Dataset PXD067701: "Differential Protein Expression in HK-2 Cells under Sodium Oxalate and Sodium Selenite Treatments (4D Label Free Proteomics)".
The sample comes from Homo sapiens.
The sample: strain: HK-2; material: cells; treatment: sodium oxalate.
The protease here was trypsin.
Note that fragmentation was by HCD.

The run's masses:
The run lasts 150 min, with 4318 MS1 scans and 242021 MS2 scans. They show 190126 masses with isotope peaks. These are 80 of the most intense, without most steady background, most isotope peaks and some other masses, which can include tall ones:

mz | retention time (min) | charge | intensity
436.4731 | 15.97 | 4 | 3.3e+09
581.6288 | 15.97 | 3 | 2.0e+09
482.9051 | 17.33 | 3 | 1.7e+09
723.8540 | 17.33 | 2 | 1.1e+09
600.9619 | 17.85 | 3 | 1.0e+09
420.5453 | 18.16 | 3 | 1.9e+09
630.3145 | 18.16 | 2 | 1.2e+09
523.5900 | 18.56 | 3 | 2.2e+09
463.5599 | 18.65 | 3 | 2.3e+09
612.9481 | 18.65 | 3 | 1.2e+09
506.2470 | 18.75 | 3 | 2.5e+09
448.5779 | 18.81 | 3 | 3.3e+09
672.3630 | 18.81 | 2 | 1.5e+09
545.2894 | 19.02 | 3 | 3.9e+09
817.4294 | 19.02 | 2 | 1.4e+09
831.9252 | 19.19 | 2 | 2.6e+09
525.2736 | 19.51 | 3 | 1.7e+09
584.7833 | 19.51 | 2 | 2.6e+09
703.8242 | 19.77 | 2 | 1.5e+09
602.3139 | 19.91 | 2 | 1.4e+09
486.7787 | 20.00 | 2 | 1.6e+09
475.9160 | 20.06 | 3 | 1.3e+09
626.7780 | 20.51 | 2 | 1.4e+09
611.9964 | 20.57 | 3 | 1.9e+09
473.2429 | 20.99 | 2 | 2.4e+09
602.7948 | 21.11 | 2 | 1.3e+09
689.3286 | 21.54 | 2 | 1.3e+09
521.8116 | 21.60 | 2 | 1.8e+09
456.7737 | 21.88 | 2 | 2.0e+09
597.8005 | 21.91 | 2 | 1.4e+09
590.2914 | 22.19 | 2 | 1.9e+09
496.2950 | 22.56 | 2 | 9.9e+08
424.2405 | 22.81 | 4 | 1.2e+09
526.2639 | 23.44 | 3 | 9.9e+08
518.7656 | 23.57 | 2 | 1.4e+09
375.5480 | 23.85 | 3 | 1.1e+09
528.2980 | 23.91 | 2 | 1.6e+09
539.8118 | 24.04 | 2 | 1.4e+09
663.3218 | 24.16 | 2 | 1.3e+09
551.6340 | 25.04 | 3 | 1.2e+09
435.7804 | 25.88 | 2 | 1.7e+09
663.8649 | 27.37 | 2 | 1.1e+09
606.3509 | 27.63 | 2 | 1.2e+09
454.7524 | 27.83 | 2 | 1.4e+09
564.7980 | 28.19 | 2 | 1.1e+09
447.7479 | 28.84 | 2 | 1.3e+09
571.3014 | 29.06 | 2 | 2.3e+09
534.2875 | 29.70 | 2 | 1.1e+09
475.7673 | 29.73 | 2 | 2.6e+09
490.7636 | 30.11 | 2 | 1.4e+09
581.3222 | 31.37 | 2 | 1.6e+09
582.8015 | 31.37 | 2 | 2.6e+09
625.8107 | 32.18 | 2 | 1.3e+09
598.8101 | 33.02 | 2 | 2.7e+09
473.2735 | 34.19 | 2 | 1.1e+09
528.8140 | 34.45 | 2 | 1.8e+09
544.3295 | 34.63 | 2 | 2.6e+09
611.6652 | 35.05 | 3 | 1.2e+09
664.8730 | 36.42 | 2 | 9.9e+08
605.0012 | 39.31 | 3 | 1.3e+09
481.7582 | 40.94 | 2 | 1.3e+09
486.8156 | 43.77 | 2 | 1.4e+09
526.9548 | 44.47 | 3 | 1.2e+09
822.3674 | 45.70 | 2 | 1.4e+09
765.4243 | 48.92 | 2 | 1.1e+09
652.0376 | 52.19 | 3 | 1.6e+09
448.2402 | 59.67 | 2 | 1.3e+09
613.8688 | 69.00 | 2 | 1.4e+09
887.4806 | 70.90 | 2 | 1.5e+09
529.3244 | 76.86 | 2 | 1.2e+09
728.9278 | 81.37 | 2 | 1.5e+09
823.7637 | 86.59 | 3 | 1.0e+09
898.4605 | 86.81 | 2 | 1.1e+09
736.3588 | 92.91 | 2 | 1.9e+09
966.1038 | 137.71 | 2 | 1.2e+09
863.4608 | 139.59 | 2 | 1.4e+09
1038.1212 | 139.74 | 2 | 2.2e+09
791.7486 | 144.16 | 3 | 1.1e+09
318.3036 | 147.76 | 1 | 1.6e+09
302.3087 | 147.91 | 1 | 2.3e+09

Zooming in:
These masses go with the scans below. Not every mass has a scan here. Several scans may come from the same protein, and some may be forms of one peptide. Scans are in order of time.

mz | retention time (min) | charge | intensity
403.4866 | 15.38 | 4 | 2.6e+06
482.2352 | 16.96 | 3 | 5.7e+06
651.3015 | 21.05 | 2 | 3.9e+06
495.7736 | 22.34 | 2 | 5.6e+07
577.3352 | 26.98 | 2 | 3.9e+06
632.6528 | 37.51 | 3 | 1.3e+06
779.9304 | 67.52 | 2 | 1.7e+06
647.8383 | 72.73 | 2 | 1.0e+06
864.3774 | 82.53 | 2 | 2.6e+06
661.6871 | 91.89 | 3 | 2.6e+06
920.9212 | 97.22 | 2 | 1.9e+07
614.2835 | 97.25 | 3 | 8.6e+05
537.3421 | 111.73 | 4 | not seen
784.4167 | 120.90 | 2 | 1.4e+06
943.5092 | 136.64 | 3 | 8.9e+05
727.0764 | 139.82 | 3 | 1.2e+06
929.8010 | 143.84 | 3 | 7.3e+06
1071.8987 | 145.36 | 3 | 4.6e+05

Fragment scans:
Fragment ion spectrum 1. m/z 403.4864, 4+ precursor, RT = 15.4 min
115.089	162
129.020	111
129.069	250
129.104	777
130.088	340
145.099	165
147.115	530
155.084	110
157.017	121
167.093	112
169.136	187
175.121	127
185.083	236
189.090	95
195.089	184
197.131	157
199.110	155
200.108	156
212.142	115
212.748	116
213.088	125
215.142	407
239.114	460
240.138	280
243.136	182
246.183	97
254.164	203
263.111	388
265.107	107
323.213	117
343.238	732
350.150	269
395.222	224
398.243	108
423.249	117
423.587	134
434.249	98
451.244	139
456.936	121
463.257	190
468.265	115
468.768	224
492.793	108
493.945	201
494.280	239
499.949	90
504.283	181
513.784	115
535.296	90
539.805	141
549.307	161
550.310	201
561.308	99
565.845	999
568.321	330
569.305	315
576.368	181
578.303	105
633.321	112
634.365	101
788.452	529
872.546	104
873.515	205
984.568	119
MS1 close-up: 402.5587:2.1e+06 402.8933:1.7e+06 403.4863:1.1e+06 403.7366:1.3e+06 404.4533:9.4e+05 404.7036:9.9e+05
Top candidate: LETHPRPPKPDPVK (prob. 99%)
Peak labels: 129.104 y(1)-H2O | 130.088 y(1)-NH3 | 147.115 y(1) | 215.142 a(2) | 243.136 b(2) | 246.183 y(2) | 323.213 PPK internal | 343.238 y(3) | 423.249 y(11)(3+) | 423.587 y(11)(3+) M+1 | 456.936 y(12)(3+) | 499.949 y(13)(3+) | 535.296 PPKPD internal | 565.845 y(10)(2+) | 568.321 b(10)-H2O(2+) | 576.368 PRPPK internal | 578.303 b(5) | 634.365 y(11)(2+)

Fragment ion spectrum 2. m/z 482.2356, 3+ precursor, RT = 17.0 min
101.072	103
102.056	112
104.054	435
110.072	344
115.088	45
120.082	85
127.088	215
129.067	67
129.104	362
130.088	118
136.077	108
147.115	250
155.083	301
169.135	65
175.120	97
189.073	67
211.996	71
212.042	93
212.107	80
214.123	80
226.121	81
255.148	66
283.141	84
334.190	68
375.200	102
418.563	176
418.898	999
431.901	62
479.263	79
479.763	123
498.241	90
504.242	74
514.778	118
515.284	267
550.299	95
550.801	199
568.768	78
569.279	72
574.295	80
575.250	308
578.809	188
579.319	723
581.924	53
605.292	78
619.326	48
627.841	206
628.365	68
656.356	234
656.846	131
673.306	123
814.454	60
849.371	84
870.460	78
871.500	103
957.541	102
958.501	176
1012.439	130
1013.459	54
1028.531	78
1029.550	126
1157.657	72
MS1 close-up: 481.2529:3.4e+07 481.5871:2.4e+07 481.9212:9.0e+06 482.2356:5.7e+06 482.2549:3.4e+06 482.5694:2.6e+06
Top candidate: VPVHYDETEAER (prob. 98%)
Peak labels: 102.056 immonium E | 110.072 immonium H | 136.077 immonium Y | 169.135 a(2) | 175.120 y(1) | 375.200 y(3) | 504.242 y(4) | 575.250 y(9)(2+) | 605.292 y(5) | 673.306 y(11)(2+) | 849.371 y(7) | 1012.439 y(8)

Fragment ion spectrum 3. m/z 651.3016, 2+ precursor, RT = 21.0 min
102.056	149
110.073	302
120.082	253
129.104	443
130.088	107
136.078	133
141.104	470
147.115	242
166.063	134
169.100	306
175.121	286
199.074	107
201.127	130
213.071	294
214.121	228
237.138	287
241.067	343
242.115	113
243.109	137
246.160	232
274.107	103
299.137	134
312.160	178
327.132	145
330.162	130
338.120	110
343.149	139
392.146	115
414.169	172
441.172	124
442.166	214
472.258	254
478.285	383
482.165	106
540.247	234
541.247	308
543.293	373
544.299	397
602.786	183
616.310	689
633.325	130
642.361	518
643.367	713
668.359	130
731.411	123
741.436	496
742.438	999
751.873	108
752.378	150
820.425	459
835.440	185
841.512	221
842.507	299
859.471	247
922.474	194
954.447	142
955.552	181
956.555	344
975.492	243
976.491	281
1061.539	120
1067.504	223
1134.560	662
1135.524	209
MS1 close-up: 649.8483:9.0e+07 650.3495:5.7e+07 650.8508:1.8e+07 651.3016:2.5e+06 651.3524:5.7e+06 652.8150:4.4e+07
Top candidate: C(pyrocam)PPGSPMNPPHK (prob. 40%) / anything else (prob. 60%)
Peak labels: 110.073 immonium H | 129.104 y(1)-H2O | 130.088 y(1)-NH3 | 147.115 y(1) | 213.071 a(2) | 241.067 b(2) | 338.120 b(3) | 478.285 y(4) | 820.425 y(7) | 1061.539 y(10)

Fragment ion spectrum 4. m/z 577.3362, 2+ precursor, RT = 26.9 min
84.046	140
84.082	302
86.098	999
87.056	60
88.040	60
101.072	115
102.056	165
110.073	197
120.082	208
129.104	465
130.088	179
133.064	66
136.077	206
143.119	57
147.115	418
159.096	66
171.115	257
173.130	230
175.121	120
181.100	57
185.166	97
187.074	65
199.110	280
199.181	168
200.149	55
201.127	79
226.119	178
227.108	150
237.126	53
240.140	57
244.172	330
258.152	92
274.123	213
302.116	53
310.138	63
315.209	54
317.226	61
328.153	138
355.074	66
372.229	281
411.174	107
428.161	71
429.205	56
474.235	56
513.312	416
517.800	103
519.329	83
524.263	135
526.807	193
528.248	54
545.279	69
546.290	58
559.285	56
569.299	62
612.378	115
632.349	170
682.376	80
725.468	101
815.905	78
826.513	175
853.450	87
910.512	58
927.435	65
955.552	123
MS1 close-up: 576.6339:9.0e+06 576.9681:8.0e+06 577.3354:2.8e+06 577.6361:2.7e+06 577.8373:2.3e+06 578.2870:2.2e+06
Top candidate: TPETLVPTAPK (prob. 99%)
Peak labels: 84.046 immonium E-H2O | 84.082 immonium K-NH3 | 86.098 immonium L/I | 102.056 immonium E | 129.104 y(1)-H2O | 130.088 y(1)-NH3 | 147.115 y(1) | 171.115 a(2) | 181.100 b(2)-H2O | 199.110 b(2) | 244.172 y(2) | 310.138 b(3)-H2O | 315.209 y(3) | 328.153 b(3) | 429.205 b(4) | 513.312 y(5) | 517.800 y(10)-H2O(2+) | 526.807 y(10)(2+) | 612.378 y(6) | 725.468 y(7) | 826.513 y(8) | 910.512 b(9) | 955.552 y(9)

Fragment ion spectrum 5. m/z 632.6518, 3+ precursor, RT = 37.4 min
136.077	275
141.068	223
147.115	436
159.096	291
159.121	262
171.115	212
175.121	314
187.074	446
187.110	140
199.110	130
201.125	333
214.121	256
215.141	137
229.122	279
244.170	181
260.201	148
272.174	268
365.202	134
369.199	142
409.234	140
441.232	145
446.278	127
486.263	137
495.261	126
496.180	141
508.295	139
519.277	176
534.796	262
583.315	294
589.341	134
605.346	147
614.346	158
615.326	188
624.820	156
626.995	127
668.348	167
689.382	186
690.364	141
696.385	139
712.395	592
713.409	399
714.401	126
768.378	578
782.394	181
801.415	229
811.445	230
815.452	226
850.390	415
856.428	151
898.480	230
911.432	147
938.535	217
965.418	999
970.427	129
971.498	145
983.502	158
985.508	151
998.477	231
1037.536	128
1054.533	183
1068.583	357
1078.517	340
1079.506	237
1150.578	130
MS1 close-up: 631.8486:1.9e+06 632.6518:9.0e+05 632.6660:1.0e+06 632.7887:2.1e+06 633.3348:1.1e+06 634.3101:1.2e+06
Top candidate: RPDALDNESWGFVHPR (prob. 99%)
Peak labels: 159.096 immonium W | 175.121 y(1) | 272.174 y(2) | 369.199 b(3) | 409.234 y(3) | 441.232 y(7)-NH3(2+) | 508.295 y(4) | 668.348 b(6) | 712.395 y(6) | 782.394 b(7) | 898.480 y(7) | 911.432 b(8) | 985.508 y(8) | 998.477 b(9)

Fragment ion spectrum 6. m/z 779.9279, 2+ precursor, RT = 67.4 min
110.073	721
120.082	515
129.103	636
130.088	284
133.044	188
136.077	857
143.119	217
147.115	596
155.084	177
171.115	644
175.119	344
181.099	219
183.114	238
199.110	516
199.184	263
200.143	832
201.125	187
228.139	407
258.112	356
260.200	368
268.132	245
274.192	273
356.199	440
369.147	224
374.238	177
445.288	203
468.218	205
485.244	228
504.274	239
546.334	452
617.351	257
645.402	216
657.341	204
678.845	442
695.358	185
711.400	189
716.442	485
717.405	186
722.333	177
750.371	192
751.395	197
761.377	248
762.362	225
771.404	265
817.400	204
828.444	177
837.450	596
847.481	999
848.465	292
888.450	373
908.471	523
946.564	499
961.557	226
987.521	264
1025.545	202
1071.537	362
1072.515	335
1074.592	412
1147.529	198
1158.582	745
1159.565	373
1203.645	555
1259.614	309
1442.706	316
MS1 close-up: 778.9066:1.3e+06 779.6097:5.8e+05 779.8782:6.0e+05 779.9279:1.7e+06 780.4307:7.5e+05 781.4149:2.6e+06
Top candidate: NLQEQVMAVTAQVK (prob. 99%)
Peak labels: 129.103 y(1)-H2O | 130.088 y(1)-NH3 | 147.115 y(1) | 200.143 a(2) | 228.139 b(2) | 356.199 b(3) | 374.238 y(3) | 445.288 y(4) | 468.218 b(4)-NH3 | 485.244 b(4) | 546.334 y(5) | 645.402 y(6) | 695.358 b(6)-NH3 | 716.442 y(7) | 771.404 p-NH3(2+) | 847.481 y(8) | 946.564 y(9) | 1074.592 y(10) | 1203.645 y(11)

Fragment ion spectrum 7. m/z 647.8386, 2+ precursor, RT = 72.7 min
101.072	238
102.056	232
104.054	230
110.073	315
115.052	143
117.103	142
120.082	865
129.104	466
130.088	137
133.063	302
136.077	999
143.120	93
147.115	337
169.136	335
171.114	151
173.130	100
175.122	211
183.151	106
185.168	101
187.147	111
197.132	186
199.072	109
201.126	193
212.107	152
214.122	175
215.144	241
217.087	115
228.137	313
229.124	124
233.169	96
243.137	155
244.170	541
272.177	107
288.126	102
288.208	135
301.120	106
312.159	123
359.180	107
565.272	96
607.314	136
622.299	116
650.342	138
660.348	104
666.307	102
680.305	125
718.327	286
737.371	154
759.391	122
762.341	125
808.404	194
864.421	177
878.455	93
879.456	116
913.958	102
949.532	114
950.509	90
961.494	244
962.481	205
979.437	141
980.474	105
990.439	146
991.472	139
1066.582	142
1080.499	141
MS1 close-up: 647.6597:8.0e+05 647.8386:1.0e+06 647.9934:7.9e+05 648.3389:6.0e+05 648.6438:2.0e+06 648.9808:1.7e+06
Top candidate: IGYPNFIMDPK (prob. 99%)
Peak labels: 104.054 immonium M | 120.082 immonium F | 129.104 y(1)-H2O | 130.088 y(1)-NH3 | 136.077 immonium Y | 143.120 a(2) | 147.115 y(1) | 171.114 b(2) | 244.170 y(2) | 864.421 y(7) | 961.494 y(8)

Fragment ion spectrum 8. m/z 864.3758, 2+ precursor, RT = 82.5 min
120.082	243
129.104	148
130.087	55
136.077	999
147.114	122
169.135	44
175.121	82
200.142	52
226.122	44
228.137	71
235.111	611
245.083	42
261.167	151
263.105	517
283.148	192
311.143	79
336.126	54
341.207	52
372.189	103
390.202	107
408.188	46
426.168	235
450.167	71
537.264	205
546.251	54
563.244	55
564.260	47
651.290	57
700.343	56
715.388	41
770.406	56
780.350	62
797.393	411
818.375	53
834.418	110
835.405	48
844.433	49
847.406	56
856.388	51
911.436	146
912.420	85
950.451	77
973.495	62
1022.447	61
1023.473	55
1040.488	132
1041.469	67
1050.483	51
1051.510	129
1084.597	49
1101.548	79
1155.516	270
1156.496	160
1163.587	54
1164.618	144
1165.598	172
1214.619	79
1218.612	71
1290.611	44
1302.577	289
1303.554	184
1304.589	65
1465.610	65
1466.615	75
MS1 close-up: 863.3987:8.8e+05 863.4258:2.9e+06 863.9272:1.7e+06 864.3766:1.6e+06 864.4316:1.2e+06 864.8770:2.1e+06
Top candidate: DFYFDENPYFENK (prob. 99%)
Peak labels: 120.082 immonium F | 129.104 y(1)-H2O | 130.087 y(1)-NH3 | 136.077 immonium Y | 147.114 y(1) | 235.111 a(2) | 263.105 b(2) | 283.148 FY-CO internal | 311.143 FY internal | 372.189 y(3)-H2O | 390.202 y(3) | 426.168 b(3) | 537.264 y(4) | 700.343 y(5) | 780.350 y(6)-NH3 | 797.393 y(6) | 911.436 y(7) | 1022.447 y(8)-H2O | 1023.473 y(8)-NH3 | 1040.488 y(8) | 1155.516 y(9) | 1302.577 y(10) | 1465.610 y(11) | 1466.615 y(11) M+1

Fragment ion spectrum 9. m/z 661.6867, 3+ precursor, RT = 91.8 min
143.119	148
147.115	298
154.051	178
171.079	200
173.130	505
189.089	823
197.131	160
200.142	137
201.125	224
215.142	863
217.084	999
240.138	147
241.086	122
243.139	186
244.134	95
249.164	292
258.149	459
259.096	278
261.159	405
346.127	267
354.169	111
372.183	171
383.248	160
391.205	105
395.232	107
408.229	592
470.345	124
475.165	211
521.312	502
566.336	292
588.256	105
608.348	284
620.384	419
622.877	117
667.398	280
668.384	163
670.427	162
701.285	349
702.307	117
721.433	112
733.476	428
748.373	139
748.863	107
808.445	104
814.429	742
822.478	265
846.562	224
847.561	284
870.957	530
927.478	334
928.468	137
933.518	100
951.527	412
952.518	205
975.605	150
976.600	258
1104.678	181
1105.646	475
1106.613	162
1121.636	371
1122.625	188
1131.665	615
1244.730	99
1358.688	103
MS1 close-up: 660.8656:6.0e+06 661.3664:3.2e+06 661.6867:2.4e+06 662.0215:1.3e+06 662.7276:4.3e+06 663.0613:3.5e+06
Top candidate: EIPNGNTSELIFN(deam)AVHVK (prob. 35%) / EIPN(deam)GNTSELIFNAVHVK (prob. 35%) / EIPNGN(deam)TSELIFNAVHVK (prob. 5%) / anything else (prob. 25%)
Peak labels (top candidate): 147.115 y(1) | 215.142 a(2) | 243.139 b(2) | 383.248 y(3) | 408.229 y(7)(2+) | 521.312 y(9)(2+) | 668.384 y(6) | 870.957 y(16)(2+)

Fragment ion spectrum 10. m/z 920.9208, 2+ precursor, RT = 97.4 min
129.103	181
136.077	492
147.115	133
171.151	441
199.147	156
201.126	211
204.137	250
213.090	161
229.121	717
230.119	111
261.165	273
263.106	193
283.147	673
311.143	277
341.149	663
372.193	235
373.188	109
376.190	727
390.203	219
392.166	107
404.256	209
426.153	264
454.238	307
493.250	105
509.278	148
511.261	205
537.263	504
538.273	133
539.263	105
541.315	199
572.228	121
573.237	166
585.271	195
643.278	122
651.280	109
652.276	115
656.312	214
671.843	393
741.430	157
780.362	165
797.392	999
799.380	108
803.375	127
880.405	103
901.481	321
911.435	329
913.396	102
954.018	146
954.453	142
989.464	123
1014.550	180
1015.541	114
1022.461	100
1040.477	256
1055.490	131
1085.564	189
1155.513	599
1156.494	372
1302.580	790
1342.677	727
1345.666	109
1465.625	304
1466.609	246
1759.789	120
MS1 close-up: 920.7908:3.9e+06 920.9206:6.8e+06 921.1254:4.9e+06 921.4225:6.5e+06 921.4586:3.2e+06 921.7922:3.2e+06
Compared with scan 8, this peptide measures about 113.09 Da heavier. Shared peaks include scan 8's y(1), y(3), y(6), y(7), y(8), y(9) and y(10). Moved by the same mass: that scan's b(2) to 376.190 (b(3) here), b(3) to 539.263 (b(4) here).
Top candidate: IDFYFDENPYFENK (prob. 99%)
Peak labels: 129.103 y(1)-H2O | 136.077 immonium Y | 147.115 y(1) | 201.126 a(2) | 229.121 b(2) | 263.106 DF internal | 283.147 FY-CO internal | 311.143 FY internal | 341.149 ENP internal | 372.193 y(3)-H2O | 376.190 b(3) | 390.203 y(3) | 511.261 a(4) | 539.263 b(4) | 573.237 DFYF internal | 643.278 y(10)-NH3(2+) | 780.362 y(6)-NH3 | 797.392 y(6) | 911.435 y(7) | 1022.461 y(8)-H2O | 1040.477 y(8) | 1155.513 y(9) | 1302.580 y(10)

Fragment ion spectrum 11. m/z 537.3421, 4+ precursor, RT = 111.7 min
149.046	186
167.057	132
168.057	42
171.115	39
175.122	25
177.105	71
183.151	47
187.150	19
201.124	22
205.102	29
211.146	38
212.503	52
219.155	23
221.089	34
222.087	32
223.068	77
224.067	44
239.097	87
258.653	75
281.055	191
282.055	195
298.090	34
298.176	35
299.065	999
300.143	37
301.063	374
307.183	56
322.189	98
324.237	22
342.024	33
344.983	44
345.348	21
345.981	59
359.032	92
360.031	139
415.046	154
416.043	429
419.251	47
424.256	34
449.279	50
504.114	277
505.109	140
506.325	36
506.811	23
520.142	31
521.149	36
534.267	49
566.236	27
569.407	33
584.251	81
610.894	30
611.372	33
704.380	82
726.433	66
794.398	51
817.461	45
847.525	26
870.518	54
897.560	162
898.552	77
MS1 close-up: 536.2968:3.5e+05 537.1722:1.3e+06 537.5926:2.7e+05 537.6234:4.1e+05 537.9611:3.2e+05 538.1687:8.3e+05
Top candidate: HLAPPPLLSPLLPSIKPTVR (prob. 90%)
Peak labels: 175.122 y(1) | 258.653 b(5)(2+) | 298.176 b(6)-H2O(2+) | 307.183 b(6)(2+) | 322.189 b(3) | 449.279 y(8)(2+) | 610.894 y(11)(2+) | 726.433 b(7) | 897.560 y(8)

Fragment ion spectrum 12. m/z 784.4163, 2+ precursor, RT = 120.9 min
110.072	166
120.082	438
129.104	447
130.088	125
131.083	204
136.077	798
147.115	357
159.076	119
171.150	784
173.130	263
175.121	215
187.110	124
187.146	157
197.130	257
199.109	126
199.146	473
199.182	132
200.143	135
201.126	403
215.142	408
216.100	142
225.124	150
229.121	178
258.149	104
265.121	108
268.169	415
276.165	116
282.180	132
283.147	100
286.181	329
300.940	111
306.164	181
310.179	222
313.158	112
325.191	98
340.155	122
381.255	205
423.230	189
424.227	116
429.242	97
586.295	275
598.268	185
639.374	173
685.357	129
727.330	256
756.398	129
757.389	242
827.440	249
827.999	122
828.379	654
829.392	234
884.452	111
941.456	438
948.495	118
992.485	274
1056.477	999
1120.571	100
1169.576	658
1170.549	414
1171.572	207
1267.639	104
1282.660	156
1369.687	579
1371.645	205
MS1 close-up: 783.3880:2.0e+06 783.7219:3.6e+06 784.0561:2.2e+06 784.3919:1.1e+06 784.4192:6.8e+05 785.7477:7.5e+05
Top candidate: VVSLLDLTEYEMR (prob. 99%)
Peak labels: 136.077 immonium Y | 171.150 a(2) | 175.121 y(1) | 199.146 b(2) | 268.169 b(3)-H2O | 286.181 b(3) | 306.164 y(2) | 381.255 b(4)-H2O | 429.242 SLLD internal | 598.268 y(4) | 685.357 y(11)(2+) | 727.330 y(5) | 828.379 y(6) | 941.456 y(7) | 1056.477 y(8) | 1169.576 y(9) | 1282.660 y(10) | 1369.687 y(11)
Apparently also in the isolation window: ELDPTNMTYITNQAAVYFEK [z=3] - 147.115 y(1) | 423.230 y(3) | 586.295 y(4) | 756.398 y(6) | 827.440 y(7)

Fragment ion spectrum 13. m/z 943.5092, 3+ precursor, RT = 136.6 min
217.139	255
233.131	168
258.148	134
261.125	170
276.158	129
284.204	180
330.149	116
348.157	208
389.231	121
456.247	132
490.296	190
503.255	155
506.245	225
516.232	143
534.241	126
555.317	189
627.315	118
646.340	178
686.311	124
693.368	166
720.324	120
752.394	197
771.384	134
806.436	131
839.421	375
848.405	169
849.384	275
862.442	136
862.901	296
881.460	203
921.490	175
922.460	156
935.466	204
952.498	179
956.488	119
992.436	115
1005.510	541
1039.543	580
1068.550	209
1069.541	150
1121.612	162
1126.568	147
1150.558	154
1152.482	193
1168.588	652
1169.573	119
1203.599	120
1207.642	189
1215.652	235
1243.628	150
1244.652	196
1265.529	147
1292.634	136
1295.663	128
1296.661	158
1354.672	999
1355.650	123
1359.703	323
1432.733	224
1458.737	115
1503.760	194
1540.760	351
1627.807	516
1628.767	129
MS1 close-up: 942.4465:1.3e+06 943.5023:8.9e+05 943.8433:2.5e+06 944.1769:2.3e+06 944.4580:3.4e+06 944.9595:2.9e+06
Top candidate: LMPGSTLVLQC(cam)VAVGSPIPHYQWFK (prob. 90%)
Peak labels: 217.139 a(2) | 503.255 y(7)(2+) | 771.384 y(5) | 806.436 y(14)-NH3(2+) | 1005.510 y(7) | 1121.612 y(19)(2+) | 1215.652 y(9) | 1359.703 y(11)

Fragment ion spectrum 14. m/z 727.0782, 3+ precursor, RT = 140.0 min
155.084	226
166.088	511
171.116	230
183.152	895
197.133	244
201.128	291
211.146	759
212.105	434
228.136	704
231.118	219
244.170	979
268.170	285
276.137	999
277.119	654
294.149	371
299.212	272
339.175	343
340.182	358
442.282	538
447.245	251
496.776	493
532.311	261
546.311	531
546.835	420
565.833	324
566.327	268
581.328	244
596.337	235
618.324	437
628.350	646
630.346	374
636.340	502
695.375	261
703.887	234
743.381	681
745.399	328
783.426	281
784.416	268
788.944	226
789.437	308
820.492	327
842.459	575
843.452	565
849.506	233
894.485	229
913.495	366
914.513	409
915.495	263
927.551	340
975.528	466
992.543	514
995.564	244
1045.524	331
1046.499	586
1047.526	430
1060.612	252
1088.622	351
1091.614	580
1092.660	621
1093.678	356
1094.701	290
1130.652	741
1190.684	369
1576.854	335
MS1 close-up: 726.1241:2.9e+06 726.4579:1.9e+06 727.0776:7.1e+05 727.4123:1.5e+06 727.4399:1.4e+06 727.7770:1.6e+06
Top candidate: VPFIHVGNQVVSELGPIVQF (prob. 90%)
Peak labels: 166.088 y(1) | 197.133 b(2) | 276.137 y(2)-H2O | 277.119 y(2)-NH3 | 294.149 y(2) | 496.776 b(9)(2+) | 546.311 b(10)(2+) | 695.375 b(13)-NH3(2+) | 703.887 b(13)(2+) | 788.944 b(15)(2+) | 992.543 b(9) | 1088.622 y(10) | 1091.614 b(10) | 1190.684 b(11)

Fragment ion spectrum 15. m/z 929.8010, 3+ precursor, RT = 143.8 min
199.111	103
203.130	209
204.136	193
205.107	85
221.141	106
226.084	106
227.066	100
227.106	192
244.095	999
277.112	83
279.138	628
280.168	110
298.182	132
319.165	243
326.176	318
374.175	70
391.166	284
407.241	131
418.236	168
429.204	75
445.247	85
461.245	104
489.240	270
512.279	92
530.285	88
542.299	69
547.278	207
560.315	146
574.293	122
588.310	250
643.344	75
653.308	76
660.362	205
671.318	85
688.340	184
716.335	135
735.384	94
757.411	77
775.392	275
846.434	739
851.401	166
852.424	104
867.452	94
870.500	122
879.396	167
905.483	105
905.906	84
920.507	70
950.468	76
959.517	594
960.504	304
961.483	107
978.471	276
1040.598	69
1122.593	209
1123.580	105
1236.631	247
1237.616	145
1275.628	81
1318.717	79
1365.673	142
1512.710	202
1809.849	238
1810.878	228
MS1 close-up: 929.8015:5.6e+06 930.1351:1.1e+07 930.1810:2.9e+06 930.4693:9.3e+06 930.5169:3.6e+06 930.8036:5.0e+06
Top candidate: DQFPEVYVPTVFENYIADIEVDGK (prob. 99%)
Peak labels: 199.111 PT internal | 204.136 y(2) | 226.084 b(2)-H2O | 227.066 b(2)-NH3 | 227.106 PE internal | 244.095 b(2) | 280.168 VPT-H2O internal | 298.182 VPT internal | 319.165 y(3) | 326.176 PEV internal | 374.175 FPE internal | 391.166 b(3) | 418.236 y(4) | 429.204 ADIE internal | 445.247 PTVF internal | 461.245 YVPT internal | 489.240 PEVY internal | 547.278 y(5) | 574.293 PTVFE internal | 588.310 PEVYV internal | 643.344 y(6)-NH3 | 660.362 y(6) | 688.340 a(6) | 716.335 b(6) | 775.392 y(7) | 846.434 y(8) | 851.401 a(7) | 879.396 b(7) | 950.468 a(8) | 959.517 y(9) | 978.471 b(8) | 1122.593 y(10) | 1236.631 y(11) | 1275.628 b(11) | 1365.673 y(12)

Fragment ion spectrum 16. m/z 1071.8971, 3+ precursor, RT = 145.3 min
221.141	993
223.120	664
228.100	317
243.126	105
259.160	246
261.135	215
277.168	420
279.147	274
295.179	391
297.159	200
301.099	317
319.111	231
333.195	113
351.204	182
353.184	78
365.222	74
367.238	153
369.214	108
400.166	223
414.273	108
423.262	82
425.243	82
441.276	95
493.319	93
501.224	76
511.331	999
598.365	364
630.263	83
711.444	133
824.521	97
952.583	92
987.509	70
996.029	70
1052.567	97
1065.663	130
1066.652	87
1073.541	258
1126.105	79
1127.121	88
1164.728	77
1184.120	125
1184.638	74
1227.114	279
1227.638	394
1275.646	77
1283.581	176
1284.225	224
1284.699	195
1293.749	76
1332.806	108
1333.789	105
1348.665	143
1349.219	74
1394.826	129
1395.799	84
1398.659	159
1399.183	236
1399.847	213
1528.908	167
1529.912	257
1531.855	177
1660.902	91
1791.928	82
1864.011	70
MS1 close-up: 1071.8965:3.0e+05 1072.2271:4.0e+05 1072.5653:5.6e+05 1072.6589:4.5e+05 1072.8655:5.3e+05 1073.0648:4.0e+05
Top candidate: GC(cam)TVTELSDFLQAMEHTEVLQLLSPPGIK (prob. 99%)
Peak labels: 301.099 b(3)-H2O | 319.111 b(3) | 400.166 b(4)-H2O | 414.273 y(4) | 511.331 y(5) | 598.365 y(6) | 630.263 b(6)-H2O | 711.444 y(7) | 824.521 y(8) | 952.583 y(9) | 987.509 y(18)-NH3(2+) | 996.029 y(18)(2+) | 1052.567 y(19)(2+) | 1065.663 y(10) | 1126.105 y(20)(2+) | 1164.728 y(11) | 1394.826 y(13) | 1531.855 y(14) | 1660.902 y(15)

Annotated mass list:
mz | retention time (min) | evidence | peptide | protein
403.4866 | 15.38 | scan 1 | LETHPRPPKPDPVK | MTA1
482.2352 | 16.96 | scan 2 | VPVHYDETEAER | NGDN
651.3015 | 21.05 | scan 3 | C(pyrocam)PPGSPMNPPHK (only a guess) | ECE1, if the peptide is right
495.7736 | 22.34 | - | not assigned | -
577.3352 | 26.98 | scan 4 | TPETLVPTAPK | MDC1
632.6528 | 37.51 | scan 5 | RPDALDNESWGFVHPR | RETREG3
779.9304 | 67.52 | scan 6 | NLQEQVMAVTAQVK | NGDN
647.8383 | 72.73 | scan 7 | IGYPNFIMDPK | ECE1
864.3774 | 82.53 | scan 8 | DFYFDENPYFENK | SET (or a close relative)
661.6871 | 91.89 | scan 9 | EIPNGNTSELIFN(deam)AVHVK (only a guess) | MALT1, if the peptide is right
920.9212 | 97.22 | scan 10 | IDFYFDENPYFENK | SET (or a close relative)
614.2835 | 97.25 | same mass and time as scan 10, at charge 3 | IDFYFDENPYFENK | SET (or a close relative)
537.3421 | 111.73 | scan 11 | HLAPPPLLSPLLPSIKPTVR | MDC1
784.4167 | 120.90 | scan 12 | VVSLLDLTEYEMR | MALT1
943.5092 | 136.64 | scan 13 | LMPGSTLVLQC(cam)VAVGSPIPHYQWFK | MALT1
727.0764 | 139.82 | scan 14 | VPFIHVGNQVVSELGPIVQF | MTX2
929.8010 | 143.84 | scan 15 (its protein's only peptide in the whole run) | DQFPEVYVPTVFENYIADIEVDGK | RHOC (rests on one peptide)
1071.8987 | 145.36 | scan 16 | GC(cam)TVTELSDFLQAMEHTEVLQLLSPPGIK | MALT1

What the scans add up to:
- Scans 2 and 6: 2 peptides of Neuroguidin (NGDN, Q8NEJ9). These scans cover residues 20-33 and 177-188 of its 315 residues.
- Scans 4 and 11: 2 peptides of Mediator of DNA damage checkpoint protein 1 (MDC1, Q14676). These scans cover residues 1060-1079 and 1403-1413 of its 2089 residues.
- Scans 8 and 10: 2 peptides of Protein SET (SET, Q01105). These scans cover residues 137-150 of its 290 residues. Each could also come from a close relative.
- Scans 12, 13 and 16: 3 peptides of Mucosa-associated lymphoid tissue lymphoma translocation protein 1 (MALT1, Q9UDY8). These scans cover residues 100-128, 238-262 and 380-392 of its 824 residues. Scan 9 may belong here too.